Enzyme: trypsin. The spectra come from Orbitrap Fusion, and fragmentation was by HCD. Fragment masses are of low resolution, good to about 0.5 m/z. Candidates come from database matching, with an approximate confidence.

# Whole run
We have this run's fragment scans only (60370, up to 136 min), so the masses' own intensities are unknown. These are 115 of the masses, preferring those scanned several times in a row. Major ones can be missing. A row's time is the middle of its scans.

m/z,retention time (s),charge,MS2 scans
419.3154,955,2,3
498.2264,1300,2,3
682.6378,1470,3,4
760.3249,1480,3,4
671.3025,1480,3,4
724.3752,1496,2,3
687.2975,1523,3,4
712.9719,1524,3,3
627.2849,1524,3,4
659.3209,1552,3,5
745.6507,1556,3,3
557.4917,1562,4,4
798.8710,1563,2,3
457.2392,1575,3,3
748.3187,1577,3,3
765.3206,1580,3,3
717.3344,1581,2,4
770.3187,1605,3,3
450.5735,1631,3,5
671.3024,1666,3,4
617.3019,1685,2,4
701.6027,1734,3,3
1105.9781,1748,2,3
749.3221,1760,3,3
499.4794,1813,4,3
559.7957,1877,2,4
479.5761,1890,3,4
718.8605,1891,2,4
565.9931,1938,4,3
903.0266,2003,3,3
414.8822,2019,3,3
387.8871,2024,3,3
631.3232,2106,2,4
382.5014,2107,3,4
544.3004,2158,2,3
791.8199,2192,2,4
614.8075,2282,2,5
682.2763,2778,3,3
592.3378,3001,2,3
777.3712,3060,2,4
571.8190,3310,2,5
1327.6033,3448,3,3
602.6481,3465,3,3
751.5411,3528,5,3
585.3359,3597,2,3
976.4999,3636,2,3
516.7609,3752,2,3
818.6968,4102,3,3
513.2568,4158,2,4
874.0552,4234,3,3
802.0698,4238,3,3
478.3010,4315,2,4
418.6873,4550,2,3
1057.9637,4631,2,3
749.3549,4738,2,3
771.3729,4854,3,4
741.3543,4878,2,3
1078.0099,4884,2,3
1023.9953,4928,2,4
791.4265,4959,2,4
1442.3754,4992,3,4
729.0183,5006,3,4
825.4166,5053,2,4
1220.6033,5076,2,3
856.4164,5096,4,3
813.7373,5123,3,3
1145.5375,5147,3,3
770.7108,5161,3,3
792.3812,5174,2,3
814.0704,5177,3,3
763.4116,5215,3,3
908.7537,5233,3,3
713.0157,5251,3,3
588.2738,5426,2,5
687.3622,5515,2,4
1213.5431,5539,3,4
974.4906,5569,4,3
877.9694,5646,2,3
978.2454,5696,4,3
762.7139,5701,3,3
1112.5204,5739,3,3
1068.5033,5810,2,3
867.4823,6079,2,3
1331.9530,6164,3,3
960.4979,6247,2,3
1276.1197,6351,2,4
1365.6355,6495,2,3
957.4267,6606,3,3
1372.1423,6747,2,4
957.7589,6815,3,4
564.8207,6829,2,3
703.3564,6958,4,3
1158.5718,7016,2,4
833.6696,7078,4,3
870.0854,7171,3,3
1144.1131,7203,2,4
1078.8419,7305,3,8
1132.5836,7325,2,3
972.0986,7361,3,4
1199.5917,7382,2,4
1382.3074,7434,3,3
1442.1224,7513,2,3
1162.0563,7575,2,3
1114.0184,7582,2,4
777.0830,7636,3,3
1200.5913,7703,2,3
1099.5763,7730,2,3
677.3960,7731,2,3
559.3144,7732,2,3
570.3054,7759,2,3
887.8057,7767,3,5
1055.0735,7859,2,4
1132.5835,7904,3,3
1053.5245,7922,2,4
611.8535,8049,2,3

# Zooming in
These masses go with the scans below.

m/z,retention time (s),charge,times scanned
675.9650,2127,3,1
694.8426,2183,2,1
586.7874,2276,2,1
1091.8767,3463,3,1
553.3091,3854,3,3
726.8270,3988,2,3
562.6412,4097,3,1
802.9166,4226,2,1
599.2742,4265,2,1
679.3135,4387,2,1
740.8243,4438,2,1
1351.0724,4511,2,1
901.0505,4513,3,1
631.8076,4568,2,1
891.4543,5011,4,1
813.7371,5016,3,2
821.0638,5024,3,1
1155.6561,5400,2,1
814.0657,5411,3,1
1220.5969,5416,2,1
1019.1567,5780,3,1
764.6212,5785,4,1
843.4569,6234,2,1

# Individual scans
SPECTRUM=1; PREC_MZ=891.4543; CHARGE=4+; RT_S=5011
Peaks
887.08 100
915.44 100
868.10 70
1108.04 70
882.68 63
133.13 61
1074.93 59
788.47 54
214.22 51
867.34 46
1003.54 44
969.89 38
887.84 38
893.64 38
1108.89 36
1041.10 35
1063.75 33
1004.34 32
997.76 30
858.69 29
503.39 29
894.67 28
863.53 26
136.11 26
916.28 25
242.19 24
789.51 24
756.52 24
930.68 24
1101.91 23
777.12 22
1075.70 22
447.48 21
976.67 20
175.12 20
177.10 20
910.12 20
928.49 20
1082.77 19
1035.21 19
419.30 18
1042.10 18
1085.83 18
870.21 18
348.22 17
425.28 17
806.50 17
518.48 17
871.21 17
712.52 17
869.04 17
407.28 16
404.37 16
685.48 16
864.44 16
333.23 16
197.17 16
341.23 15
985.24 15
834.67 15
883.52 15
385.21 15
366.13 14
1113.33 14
What it could be:
1. QIVTLTYPHIGNVGTNDADEESSQVHAQGLVIR via the M+1 peak [85%]
Assignments:
887.08,prec-H2O^4+
915.44,y26^3+
1074.93,y30^3+
214.22,a2
1003.54,y28^3+
969.89,y27^3+
893.64,y8
1041.10,y29^3+
1063.75,y20^2+
894.67,y8 13C
136.11,immonium Y
242.19,b2
756.52,y7
777.12,y14^2+
447.48,y8^2+
175.12,y1
1035.21,y19^2+
870.21,y16^2+
425.28,b4-NH3
712.52,y13^2+
685.48,y6
341.23,b3
834.67,y15^2+
1113.33,y21^2+

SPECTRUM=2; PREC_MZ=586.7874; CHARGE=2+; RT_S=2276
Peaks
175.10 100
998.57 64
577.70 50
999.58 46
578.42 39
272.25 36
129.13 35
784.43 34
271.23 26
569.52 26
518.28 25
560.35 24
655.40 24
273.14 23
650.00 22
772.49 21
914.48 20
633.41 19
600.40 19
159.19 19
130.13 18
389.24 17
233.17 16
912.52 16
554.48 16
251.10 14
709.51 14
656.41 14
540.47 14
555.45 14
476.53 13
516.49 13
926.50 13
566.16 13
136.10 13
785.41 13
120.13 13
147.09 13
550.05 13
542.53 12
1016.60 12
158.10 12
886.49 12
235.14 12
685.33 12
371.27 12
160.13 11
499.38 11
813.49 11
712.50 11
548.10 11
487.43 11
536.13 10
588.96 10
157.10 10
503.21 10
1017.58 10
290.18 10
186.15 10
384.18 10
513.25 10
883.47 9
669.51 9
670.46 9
What it could be:
1. (fo)-NQLRDEVDR [85%]
Assignments:
175.10,y1
998.57,b8
577.70,prec-H2O^2+
999.58,b8 13C
272.25,y2-H2O
784.43,b6
271.23,b2
518.28,y4
655.40,b5
633.41,y5
389.24,y3
540.47,b4
785.41,b6 13C
371.27,y3-H2O
290.18,y2
384.18,b3
883.47,b7

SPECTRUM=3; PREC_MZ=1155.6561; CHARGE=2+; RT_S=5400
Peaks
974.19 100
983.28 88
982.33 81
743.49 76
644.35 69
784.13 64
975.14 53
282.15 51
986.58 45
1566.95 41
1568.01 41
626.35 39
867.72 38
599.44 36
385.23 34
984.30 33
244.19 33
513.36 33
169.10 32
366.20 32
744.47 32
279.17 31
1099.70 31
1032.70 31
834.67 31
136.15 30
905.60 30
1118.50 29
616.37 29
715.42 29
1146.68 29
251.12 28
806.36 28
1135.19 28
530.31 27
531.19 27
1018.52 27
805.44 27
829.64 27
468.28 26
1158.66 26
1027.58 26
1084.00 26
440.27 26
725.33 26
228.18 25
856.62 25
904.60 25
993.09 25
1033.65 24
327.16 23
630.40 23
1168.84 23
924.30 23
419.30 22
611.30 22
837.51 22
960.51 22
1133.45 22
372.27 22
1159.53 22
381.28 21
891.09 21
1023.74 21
What it could be:
1. FGASPAIVPSAVIHQLSVYKPK via the M+1 peak [90%]
Assignments:
974.19,y18^2+
743.49,b8
644.35,b7
784.13,y14^2+
1566.95,y14
1568.01,y14 13C
626.35,b7-H2O
244.19,y2
513.36,b6-H2O
744.47,b8 13C
1099.70,y9
834.67,y7
136.15,immonium Y
616.37,a7
715.42,a8
725.33,b8-H2O
372.27,y3

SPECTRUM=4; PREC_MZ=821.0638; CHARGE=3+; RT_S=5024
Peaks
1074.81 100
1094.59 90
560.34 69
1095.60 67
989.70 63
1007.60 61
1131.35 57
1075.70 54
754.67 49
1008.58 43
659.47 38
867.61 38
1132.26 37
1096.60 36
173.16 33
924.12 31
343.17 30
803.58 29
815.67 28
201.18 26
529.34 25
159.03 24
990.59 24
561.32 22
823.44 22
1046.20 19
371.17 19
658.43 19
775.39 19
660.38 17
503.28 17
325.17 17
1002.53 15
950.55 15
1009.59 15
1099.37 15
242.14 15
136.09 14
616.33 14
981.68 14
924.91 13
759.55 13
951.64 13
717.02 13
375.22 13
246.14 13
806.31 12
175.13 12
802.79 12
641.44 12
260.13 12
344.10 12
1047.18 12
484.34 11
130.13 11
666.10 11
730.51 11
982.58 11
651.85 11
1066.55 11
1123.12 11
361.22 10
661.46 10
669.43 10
What it could be: no reliable match

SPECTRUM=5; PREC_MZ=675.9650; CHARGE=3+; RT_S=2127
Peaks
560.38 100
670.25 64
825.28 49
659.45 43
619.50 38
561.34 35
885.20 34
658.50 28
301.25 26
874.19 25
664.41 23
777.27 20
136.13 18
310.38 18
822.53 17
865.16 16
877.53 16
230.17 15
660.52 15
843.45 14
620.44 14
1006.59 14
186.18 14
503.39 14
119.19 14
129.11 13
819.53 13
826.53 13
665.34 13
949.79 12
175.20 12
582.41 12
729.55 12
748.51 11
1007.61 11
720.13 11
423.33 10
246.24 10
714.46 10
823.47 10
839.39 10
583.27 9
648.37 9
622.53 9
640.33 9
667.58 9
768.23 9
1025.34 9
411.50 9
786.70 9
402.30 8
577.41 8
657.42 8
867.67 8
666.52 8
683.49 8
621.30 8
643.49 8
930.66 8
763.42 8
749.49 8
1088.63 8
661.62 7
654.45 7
What it could be:
1. QESENSCNKEEEPVFTR [90%]
Assignments:
560.38,a5
670.25,prec-H2O^3+
619.50,y5
885.20,y15^2+
777.27,y13^2+
310.38,y5^2+
877.53,y7
230.17,a2
620.44,y5 13C
1006.59,y8
949.79,y16^2+
175.20,y1
748.51,y6
1007.61,y8 13C
720.13,y12^2+
423.33,y3
657.42,b6-H2O

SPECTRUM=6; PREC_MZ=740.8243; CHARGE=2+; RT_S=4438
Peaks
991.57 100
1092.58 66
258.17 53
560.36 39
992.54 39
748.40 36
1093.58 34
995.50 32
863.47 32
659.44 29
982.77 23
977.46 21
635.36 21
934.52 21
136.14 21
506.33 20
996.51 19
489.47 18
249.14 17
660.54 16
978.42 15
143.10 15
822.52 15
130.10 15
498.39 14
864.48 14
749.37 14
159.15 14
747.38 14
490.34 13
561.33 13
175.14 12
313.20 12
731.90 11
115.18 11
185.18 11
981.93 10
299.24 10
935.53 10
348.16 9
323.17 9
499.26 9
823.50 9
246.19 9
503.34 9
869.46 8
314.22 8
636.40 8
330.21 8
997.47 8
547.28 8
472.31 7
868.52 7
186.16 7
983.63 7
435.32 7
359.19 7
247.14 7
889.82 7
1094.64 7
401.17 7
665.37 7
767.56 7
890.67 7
What it could be:
1. AADMTGADIEAMT(fo)R [85%]
Assignments:
991.57,y9
1092.58,y10
258.17,b3
992.54,y9 13C
748.40,y6
1093.58,y10 13C
863.47,y7
635.36,y5
934.52,y8
506.33,y4
143.10,b2
864.48,y7 13C
749.37,y6 13C
175.14,y1
731.90,prec-H2O^2+
115.18,a2
935.53,y8 13C
636.40,y5 13C
547.28,b6
472.31,b5-H2O
435.32,y3

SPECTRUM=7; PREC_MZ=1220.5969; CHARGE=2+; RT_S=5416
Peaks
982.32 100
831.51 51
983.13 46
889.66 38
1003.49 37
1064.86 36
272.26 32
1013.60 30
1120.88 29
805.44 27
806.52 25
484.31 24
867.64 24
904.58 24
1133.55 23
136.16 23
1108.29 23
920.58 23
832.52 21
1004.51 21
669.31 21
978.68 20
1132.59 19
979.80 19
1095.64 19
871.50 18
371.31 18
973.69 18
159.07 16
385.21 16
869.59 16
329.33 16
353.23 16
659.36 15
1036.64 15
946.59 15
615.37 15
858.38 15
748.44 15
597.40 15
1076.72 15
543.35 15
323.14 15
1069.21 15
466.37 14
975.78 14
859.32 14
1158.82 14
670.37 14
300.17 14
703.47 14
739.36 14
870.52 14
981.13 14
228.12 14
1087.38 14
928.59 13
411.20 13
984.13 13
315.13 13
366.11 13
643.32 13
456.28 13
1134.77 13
What it could be:
1. SIIGLMIESNIHEGN(deam)QSSEQPR [95%]
Assignments:
831.51,y7
1003.49,y9
272.26,y2
484.31,b5
832.52,y7 13C
1004.51,y9 13C
1132.59,y10
371.31,b4
353.23,b4-H2O
946.59,y8
615.37,b6
597.40,b6-H2O
466.37,b5-H2O
703.47,y6

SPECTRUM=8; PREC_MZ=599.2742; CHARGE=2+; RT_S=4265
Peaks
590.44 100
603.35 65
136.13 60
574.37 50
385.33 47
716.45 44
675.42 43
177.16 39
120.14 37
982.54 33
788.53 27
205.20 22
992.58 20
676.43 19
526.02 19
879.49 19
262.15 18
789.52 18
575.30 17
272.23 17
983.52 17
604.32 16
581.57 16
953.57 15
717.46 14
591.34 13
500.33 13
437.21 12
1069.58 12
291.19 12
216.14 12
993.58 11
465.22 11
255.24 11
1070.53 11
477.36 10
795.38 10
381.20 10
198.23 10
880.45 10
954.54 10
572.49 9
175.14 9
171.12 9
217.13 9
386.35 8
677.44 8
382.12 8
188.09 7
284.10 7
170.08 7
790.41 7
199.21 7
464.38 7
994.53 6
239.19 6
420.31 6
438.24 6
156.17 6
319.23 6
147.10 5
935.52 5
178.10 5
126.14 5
What it could be:
1. QSCYLCDLPR [90%]
Assignments:
590.44,prec-H2O^2+
603.35,y5
136.13,immonium Y
385.33,y3
716.45,y6
982.54,y8
879.49,y7
272.23,y2
983.52,y8 13C
604.32,y5 13C
717.46,y6 13C
500.33,y4
1069.58,y9
291.19,a3
216.14,b2
465.22,b4-NH3
255.24,y2-NH3
795.38,b7-H2O
198.23,b2-H2O
880.45,y7 13C
175.14,y1
386.35,y3 13C
188.09,a2
319.23,b3

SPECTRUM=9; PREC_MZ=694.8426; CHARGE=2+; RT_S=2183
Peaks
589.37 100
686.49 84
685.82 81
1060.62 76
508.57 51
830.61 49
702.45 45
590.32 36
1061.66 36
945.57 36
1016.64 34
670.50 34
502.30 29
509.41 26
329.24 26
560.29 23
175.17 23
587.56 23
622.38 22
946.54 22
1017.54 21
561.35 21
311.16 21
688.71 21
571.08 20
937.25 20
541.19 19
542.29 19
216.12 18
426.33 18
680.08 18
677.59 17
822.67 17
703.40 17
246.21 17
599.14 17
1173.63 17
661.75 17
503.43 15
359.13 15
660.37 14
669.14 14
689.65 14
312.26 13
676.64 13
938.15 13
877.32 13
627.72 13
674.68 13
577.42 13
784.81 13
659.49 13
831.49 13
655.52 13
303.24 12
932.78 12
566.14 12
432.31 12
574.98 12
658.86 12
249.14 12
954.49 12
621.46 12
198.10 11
What it could be:
1. QSLN(deam)DQISAQQR [90%]
2. QSLNDQISAQ(deam)QR [5%]
Assignments under the best match:
589.37,y5
685.82,prec-H2O^2+
1060.62,y9
830.61,y7
702.45,y6
590.32,y5 13C
1061.66,y9 13C
945.57,y8
502.30,y4
329.24,b3
175.17,y1
587.56,y10^2+
946.54,y8 13C
311.16,b3-H2O
541.19,b5-H2O
216.12,b2
426.33,b4-H2O
703.40,y6 13C
1173.63,y10
831.49,y7 13C
303.24,y2
198.10,b2-H2O

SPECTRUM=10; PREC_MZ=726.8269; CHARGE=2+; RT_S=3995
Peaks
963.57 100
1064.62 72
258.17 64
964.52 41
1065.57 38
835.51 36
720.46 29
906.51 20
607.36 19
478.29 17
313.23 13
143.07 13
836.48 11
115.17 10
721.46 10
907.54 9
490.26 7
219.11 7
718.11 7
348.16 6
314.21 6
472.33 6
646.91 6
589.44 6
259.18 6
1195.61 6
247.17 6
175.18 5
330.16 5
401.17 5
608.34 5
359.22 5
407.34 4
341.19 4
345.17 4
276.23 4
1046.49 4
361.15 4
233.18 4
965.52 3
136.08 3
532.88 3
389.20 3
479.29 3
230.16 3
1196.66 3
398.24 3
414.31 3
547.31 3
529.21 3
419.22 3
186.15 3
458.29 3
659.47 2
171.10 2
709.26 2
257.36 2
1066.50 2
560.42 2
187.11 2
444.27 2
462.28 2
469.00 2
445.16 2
Compared with scan 6, the neutral mass is about 27.99 Da lighter. Recurring here: scan 6's b2, b3, b6 and y1. Shifted by that mass: scan 6's y3 to 407.34, y4 to 478.29, y5 to 607.36, y6 to 720.46, y7 to 835.51.
What it could be:
1. AADMTGADIEAMTR [99%]
Assignments:
963.57,y9
1064.62,y10
258.17,b3
964.52,y9 13C
1065.57,y10 13C
835.51,y7
720.46,y6
906.51,y8
607.36,y5
478.29,y4
143.07,b2
836.48,y7 13C
115.17,a2
721.46,y6 13C
907.54,y8 13C
490.26,b5
472.33,b5-H2O
1195.61,y11
175.18,y1
608.34,y5 13C
407.34,y3
276.23,y2
1046.49,b11
361.15,a4
532.88,y10^2+
389.20,b4
479.29,y4 13C
230.16,a3
1196.66,y11 13C
547.31,b6
529.21,b6-H2O
462.28,a5

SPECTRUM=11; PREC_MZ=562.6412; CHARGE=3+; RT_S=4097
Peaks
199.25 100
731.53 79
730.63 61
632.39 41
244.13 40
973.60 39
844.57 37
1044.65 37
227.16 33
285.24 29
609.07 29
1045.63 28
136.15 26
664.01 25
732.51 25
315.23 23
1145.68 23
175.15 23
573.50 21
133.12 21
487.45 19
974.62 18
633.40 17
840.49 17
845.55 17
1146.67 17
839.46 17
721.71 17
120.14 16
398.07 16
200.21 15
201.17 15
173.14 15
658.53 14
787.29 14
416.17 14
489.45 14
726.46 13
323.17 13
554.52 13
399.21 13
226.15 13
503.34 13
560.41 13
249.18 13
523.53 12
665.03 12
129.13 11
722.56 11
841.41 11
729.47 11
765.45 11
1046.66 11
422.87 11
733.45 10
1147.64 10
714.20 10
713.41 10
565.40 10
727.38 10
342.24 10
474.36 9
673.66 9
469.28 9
What it could be:
1. LIDQATAEIVET(fo)AKR [90%]
Assignments:
199.25,a2
731.53,y6
730.63,y13^2+
632.39,y5
973.60,y8
844.57,y7
1044.65,y9
227.16,b2
285.24,y2-H2O
609.07,y11^2+
1045.63,y9 13C
732.51,y6 13C
1145.68,y10
175.15,y1
573.50,y10^2+
487.45,y8^2+ or y13^3+
974.62,y8 13C
633.40,y5 13C
845.55,y7 13C
1146.67,y10 13C
787.29,y14^2+
503.34,y4
422.87,y7^2+
713.41,b7
342.24,b3
469.28,b9-H2O^2+

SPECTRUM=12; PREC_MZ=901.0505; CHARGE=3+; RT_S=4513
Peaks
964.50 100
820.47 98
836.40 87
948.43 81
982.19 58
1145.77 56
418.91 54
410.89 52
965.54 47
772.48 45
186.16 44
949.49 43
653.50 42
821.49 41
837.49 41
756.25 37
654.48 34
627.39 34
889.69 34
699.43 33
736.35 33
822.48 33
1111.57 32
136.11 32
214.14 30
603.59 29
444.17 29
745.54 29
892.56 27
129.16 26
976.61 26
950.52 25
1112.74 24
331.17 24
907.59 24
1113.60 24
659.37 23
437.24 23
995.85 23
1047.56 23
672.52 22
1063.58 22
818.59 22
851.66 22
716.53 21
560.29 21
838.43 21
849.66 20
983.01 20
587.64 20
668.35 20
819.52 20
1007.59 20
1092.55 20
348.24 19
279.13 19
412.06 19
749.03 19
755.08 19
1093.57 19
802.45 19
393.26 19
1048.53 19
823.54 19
What it could be:
1. NVGSFDNNDENVGSGMVGAPACGDVM[+15.9949]K via the M+1 peak [90%]
Assignments:
964.50,y10
836.40,y8
1145.77,b24-H2O^2+
418.91,y8^2+
965.54,y10 13C
186.16,a2
837.49,y8 13C
214.14,b2
129.16,y1-H2O
907.59,y9
1063.58,y11
668.35,y6
1092.55,b10
393.26,y3

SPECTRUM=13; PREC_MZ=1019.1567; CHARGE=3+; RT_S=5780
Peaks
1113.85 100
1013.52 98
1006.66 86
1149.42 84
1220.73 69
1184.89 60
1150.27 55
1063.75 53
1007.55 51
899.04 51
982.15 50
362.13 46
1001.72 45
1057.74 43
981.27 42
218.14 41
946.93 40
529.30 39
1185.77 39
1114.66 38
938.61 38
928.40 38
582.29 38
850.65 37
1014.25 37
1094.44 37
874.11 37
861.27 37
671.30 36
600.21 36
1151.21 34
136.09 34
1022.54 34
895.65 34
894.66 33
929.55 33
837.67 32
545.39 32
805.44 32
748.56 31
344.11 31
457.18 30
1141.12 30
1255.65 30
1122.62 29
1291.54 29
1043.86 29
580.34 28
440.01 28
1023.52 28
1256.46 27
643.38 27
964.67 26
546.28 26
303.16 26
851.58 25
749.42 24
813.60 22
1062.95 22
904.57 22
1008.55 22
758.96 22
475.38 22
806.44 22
What it could be:
1. NCGSLAAAAATLHQTQSALSHQFSDLEQR [90%]
Assignments:
1113.85,y19^2+
1013.52,prec-H2O^3+
1006.66,y17^2+
1149.42,y20^2+
1184.89,y21^2+
899.04,y25^3+
362.13,b4
981.27,y28^3+
218.14,b2
946.93,y27^3+
874.11,y15^2+
861.27,y24^3+
1022.54,y8
894.66,y7
545.39,y4
1255.65,y23^2+
1291.54,y24^2+ or b14-H2O
580.34,y9^2+
1023.52,y8 13C
643.38,y5-NH3
303.16,y2
813.60,b17^2+
1062.95,y18^2+
475.38,b5

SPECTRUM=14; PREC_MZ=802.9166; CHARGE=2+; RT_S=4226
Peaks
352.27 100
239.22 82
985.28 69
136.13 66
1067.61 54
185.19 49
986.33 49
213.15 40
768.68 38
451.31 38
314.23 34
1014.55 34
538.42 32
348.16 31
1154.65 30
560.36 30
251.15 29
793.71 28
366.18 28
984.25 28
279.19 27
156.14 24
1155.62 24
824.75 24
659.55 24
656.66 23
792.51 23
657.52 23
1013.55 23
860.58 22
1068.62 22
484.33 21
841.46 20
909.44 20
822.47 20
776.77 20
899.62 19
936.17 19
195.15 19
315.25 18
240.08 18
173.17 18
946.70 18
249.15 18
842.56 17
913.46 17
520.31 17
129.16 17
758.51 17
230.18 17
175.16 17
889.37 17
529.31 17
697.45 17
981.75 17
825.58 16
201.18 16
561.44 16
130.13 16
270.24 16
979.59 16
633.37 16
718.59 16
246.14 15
What it could be:
1. THLVSPAMAAAAAVTGH [99%]
Assignments:
352.27,b3
239.22,b2
1067.61,y12
213.15,y2
451.31,b4
314.23,y3
538.42,b5
1154.65,y13
156.14,y1
1155.62,y13 13C
1068.62,y12 13C
484.33,y5
899.62,y10
195.15,y2-H2O
520.31,b5-H2O
697.45,y8
979.59,b10

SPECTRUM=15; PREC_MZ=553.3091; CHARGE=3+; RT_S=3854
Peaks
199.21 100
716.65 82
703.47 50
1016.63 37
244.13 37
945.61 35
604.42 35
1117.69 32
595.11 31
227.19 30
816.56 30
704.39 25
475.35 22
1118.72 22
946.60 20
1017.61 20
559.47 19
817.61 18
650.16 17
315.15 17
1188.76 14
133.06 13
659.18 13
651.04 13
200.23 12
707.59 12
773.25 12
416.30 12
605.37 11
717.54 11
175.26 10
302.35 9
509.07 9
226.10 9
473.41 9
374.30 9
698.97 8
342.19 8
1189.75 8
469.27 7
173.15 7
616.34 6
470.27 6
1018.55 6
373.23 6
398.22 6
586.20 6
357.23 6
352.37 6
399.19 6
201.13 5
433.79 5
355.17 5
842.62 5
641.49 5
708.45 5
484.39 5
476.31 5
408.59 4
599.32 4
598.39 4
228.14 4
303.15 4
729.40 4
Compared with scan 11, the neutral mass is about 28.00 Da lighter. Shared peaks include scan 11's b2, b3 and y1. Shifted by that mass: that scan's y4 to 475.35, y5 to 604.42, y6 to 703.47, y7 to 816.56, y8 to 945.61.
What it could be:
1. LIDQATAEIVETAKR [99%]
Assignments:
199.21,a2
716.65,y13^2+
703.47,y6
1016.63,y9
945.61,y8
604.42,y5
1117.69,y10
595.11,y11^2+
227.19,b2
816.56,y7
704.39,y6 13C
475.35,y4
1118.72,y10 13C
946.60,y8 13C
1017.61,y9 13C
559.47,y10^2+
817.61,y7 13C
650.16,y12-H2O^2+
1188.76,y11
659.18,y12^2+
707.59,y13-H2O^2+
773.25,y14^2+
605.37,y5 13C
175.26,y1
509.07,y9^2+
473.41,y8^2+
374.30,y3
342.19,b3
1189.75,y11 13C
469.27,b9-H2O^2+
352.37,y6^2+
842.62,b8
476.31,y4 13C

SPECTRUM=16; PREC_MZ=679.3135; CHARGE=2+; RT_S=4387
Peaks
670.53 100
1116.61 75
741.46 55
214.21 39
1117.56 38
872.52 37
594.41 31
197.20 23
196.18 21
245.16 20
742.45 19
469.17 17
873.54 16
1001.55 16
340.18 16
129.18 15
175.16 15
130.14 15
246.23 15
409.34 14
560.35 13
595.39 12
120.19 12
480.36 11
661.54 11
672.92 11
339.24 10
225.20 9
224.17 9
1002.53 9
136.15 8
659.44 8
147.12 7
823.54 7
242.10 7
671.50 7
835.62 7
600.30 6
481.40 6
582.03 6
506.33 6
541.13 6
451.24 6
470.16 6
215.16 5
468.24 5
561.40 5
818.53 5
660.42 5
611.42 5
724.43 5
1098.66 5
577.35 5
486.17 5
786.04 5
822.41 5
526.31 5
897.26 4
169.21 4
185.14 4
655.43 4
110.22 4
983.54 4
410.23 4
What it could be:
1. QIDEMFNAYAR [99%]
Assignments:
670.53,prec-H2O^2+
1116.61,y9
741.46,y6
214.21,a2
1117.56,y9 13C
872.52,y7
594.41,y5
742.45,y6 13C
469.17,b4-NH3
873.54,y7 13C
1001.55,y8
340.18,b3-NH3
175.16,y1
246.23,y2
409.34,y3
595.39,y5 13C
120.19,immonium F
480.36,y4
339.24,b3-H2O
225.20,b2-NH3
224.17,b2-H2O
1002.53,y8 13C
136.15,immonium Y
242.10,b2
600.30,b5-NH3
470.16,b4-NH3 13C
468.24,b4-H2O
724.43,y6-NH3
1098.66,y9-H2O
577.35,y5-NH3
486.17,b4
983.54,y8-H2O
410.23,y3 13C

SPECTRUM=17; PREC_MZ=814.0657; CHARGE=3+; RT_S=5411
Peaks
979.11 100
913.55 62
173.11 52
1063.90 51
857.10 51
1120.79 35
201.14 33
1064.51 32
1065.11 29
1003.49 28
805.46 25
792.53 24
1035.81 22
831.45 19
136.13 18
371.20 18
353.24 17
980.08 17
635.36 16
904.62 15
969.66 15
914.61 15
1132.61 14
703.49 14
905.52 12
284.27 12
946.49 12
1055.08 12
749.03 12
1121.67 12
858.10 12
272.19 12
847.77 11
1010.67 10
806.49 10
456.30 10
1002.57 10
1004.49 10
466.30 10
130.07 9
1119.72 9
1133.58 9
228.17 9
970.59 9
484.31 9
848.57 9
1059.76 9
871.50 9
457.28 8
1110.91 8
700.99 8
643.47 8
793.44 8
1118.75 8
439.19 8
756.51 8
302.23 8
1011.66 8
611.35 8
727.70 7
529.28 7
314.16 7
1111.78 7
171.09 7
The same neutral mass as scan 7, in a different charge state and at about the same time. Recurring here: that scan's b4, b5, y2, y6, y7, y8, y9 and y10.
What it could be:
1. SIIGLMIESNIHEGN(deam)QSSEQPR [98%]
Assignments:
979.11,y17^2+
913.55,y16^2+
173.11,a2
1063.90,y19^2+
857.10,y15^2+
1120.79,y20^2+
201.14,b2
1003.49,y9
805.46,b15^2+
792.53,y14^2+
1035.81,y18^2+
831.45,y7
371.20,b4
353.24,b4-H2O
635.36,y11^2+
1132.61,y10
703.49,y6
946.49,y8
749.03,y13^2+
272.19,y2
1004.49,y9 13C
466.30,b5-H2O
484.31,b5
529.28,y4
314.16,b3

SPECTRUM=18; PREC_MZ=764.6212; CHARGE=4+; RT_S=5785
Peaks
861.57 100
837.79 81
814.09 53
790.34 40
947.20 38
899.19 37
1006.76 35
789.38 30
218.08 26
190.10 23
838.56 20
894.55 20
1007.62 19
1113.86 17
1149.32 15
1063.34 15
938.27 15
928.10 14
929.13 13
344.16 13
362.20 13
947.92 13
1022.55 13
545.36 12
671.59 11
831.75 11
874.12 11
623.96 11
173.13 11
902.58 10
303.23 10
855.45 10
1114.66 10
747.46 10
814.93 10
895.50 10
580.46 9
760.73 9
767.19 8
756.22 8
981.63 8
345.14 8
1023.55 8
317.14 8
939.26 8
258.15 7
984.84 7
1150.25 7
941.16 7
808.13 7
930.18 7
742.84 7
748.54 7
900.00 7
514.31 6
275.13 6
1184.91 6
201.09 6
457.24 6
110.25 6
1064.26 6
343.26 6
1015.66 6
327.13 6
Same neutral mass as scan 13, in a different charge state and at about the same time. Shared peaks include that scan's y17^2+, y18^2+, y19^2+, y20^2+, y21^2+, y24^3+, y25^3+ and y27^3+.
What it could be:
1. NCGSLAAAAATLHQTQSALSHQFSDLEQR [90%]
Assignments:
861.57,y24^3+
837.79,y23^3+ or b25^3+
790.34,y21^3+
947.20,y27^3+
899.19,y25^3+
1006.76,y17^2+
218.08,b2
190.10,a2
894.55,y7
1113.86,y19^2+
1149.32,y20^2+
1063.34,y18^2+
938.27,y16^2+
928.10,y26^3+
344.16,b4-H2O
362.20,b4
1022.55,y8
545.36,y4
874.12,y15^2+
623.96,y10^2+
303.23,y2
747.46,y6
895.50,y7 13C
580.46,y9^2+
1023.55,y8 13C
258.15,b3-NH3
742.84,y19^3+
275.13,b3
1184.91,y21^2+
201.09,b2-NH3
457.24,b5-H2O
110.25,immonium H

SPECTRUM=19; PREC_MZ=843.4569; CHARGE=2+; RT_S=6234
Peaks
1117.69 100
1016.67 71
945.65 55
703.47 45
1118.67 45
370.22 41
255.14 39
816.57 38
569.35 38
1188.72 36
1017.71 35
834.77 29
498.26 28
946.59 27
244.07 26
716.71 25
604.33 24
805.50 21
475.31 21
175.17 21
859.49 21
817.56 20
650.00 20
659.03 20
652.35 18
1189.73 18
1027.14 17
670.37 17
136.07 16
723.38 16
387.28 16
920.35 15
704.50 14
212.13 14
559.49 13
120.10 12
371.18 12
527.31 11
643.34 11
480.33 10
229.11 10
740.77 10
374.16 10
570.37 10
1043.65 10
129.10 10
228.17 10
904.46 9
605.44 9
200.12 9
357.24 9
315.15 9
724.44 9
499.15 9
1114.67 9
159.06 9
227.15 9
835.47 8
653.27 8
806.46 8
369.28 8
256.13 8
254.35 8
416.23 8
Compared with scan 15, this peptide measures about 27.99 Da heavier. Recurring here: that scan's y7, y8, y9, y10, y10^2+, y11, y12^2+ and y13^2+. Moved by the same mass: scan 15's b2 to 255.14, b3 to 370.22.
What it could be:
1. (fo)-LIDQATAEIVETAKR [85%]
Assignments:
1117.69,y10
1016.67,y9
945.65,y8
703.47,y6
1118.67,y10 13C
370.22,b3
255.14,b2
816.57,y7
569.35,b5
1188.72,y11
1017.71,y9 13C
834.77,prec-H2O^2+
498.26,b4
946.59,y8 13C
716.71,y13^2+
604.33,y5
475.31,y4
175.17,y1
817.56,y7 13C
659.03,y12^2+
652.35,b6-H2O
1189.73,y11 13C
670.37,b6
723.38,b7-H2O
704.50,y6 13C
559.49,y10^2+
371.18,b3 13C
480.33,b4-H2O
374.16,y3
570.37,b5 13C
605.44,y5 13C
357.24,y3-NH3
499.15,b4 13C
227.15,a2
653.27,b6-H2O 13C

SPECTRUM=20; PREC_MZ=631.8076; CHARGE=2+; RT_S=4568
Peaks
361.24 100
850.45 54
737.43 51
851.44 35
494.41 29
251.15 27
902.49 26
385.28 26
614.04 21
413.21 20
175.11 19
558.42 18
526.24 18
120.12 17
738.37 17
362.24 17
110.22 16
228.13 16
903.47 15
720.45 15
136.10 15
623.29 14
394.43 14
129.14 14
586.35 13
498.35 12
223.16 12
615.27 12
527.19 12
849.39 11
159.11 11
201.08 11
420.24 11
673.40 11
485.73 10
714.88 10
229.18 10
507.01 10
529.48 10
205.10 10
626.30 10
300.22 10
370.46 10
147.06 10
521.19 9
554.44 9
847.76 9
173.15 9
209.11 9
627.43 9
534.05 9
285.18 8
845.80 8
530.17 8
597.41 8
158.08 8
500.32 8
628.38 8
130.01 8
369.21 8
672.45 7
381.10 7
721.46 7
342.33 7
What it could be:
1. FGAHLFNDWR [99%]
Assignments:
361.24,y2
850.45,y6
737.43,y5
851.44,y6 13C
494.41,y7^2+
902.49,b8
385.28,a4 or b7-H2O^2+
413.21,b4
175.11,y1
558.42,y9^2+
526.24,b5
738.37,y5 13C
362.24,y2 13C
110.22,immonium H
903.47,b8 13C
498.35,a5
159.11,immonium W
673.40,b6
205.10,b2
158.08,y1-NH3
369.21,y5^2+

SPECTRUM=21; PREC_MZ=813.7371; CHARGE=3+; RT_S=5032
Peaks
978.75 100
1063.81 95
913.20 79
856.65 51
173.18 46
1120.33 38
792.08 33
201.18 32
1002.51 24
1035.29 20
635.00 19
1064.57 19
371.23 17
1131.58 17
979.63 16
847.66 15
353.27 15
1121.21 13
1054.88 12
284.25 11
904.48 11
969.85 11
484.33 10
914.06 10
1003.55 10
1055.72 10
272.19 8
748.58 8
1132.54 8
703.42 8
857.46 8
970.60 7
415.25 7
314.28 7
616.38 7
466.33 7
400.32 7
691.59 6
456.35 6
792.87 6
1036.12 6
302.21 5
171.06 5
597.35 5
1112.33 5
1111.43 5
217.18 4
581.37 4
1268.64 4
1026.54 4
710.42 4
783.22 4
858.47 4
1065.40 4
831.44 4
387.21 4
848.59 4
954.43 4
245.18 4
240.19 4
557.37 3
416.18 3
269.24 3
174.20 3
Against scan 17, this peptide measures about 0.99 Da lighter. Shared peaks include scan 17's y11^2+, y13^2+, y14^2+, y15^2+, y16^2+, y17^2+, y19^2+ and y20^2+.
What it could be:
1. SIIGLMIESNIHEGNQSSEQPR [99%]
Assignments:
978.75,y17^2+
1063.81,y19^2+
913.20,y16^2+
856.65,y15^2+
173.18,a2
1120.33,y20^2+
792.08,y14^2+
201.18,b2
1002.51,y9
1035.29,y18^2+
635.00,y11^2+
371.23,b4
1131.58,y10
847.66,y15-H2O^2+
353.27,b4-H2O
484.33,b5
1003.55,y9 13C
272.19,y2
748.58,y13^2+
1132.54,y10 13C
703.42,y6
314.28,b3
616.38,y5
466.33,b5-H2O
400.32,y3
691.59,y12^2+
456.35,a5
597.35,b6-H2O
1268.64,y11
831.44,y7

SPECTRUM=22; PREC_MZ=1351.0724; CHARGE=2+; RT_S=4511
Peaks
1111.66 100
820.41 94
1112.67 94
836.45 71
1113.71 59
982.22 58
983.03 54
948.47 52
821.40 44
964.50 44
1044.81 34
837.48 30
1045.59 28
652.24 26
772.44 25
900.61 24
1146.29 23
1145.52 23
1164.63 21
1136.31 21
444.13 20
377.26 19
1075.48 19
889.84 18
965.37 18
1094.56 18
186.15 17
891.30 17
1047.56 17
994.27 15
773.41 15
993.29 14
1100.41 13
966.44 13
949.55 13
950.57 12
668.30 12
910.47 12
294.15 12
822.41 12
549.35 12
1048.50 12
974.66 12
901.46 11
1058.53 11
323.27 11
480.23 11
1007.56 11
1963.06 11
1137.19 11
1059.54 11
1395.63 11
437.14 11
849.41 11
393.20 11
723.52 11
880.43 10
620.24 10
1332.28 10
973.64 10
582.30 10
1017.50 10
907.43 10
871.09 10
What it could be:
1. NVGSFDNNDENVGSGM[+15.9949]VGAPACGDVMK via the M+1 peak [75%]
2. NVGSFDNN[+0.9840]DENVGSGM[+15.9949]VGAPACGDVMK [5%]
Assignments under the best match:
820.41,y8
948.47,y10
821.40,y8 13C
652.24,y6
377.26,y3
1075.48,b10-NH3
186.15,a2
891.30,y9
1047.56,y11
949.55,y10 13C
549.35,y5
1048.50,y11 13C
1395.63,y15
723.52,y7
620.24,b6

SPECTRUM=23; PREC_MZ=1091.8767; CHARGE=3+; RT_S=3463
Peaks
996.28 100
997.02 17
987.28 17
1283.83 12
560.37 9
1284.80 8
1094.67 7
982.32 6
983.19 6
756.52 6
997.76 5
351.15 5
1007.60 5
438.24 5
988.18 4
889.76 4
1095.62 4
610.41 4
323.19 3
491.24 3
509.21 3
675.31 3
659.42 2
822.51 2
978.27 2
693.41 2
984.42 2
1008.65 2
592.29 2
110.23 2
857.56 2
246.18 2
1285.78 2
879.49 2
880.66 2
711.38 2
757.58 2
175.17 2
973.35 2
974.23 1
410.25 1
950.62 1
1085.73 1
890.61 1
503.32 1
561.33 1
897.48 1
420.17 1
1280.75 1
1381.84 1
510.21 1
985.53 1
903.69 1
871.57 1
What it could be:
1. M(ox)KKTAEDYLGEPVTEAVITVPAYFNDAQR via the M+1 peak [55%]
Assignments:
996.28,y18^2+
987.28,y18-H2O^2+ or b18-H2O^2+

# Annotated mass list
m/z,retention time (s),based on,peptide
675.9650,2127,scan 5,QESENSCNKEEEPVFTR
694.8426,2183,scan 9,QSLN(deam)DQISAQQR (site uncertain)
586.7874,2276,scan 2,(fo)-NQLRDEVDR
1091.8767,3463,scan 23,M(ox)KKTAEDYLGEPVTEAVITVPAYFNDAQR via the M+1 peak (uncertain)
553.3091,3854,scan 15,LIDQATAEIVETAKR
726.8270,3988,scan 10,AADMTGADIEAMTR
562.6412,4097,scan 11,LIDQATAEIVET(fo)AKR
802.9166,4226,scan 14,THLVSPAMAAAAAVTGH
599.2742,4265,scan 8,QSCYLCDLPR
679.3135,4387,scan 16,QIDEMFNAYAR
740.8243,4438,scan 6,AADMTGADIEAMT(fo)R
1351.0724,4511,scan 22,NVGSFDNNDENVGSGM[+15.9949]VGAPACGDVMK via the M+1 peak (uncertain)
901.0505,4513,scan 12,NVGSFDNNDENVGSGMVGAPACGDVM[+15.9949]K via the M+1 peak
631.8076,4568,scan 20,FGAHLFNDWR
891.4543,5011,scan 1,QIVTLTYPHIGNVGTNDADEESSQVHAQGLVIR via the M+1 peak
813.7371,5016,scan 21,SIIGLMIESNIHEGNQSSEQPR
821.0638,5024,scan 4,unlabelled
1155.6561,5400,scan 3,FGASPAIVPSAVIHQLSVYKPK via the M+1 peak
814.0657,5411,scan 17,SIIGLMIESNIHEGN(deam)QSSEQPR
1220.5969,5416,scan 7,SIIGLMIESNIHEGN(deam)QSSEQPR
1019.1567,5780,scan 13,NCGSLAAAAATLHQTQSALSHQFSDLEQR
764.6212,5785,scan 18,NCGSLAAAAATLHQTQSALSHQFSDLEQR
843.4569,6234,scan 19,(fo)-LIDQATAEIVETAKR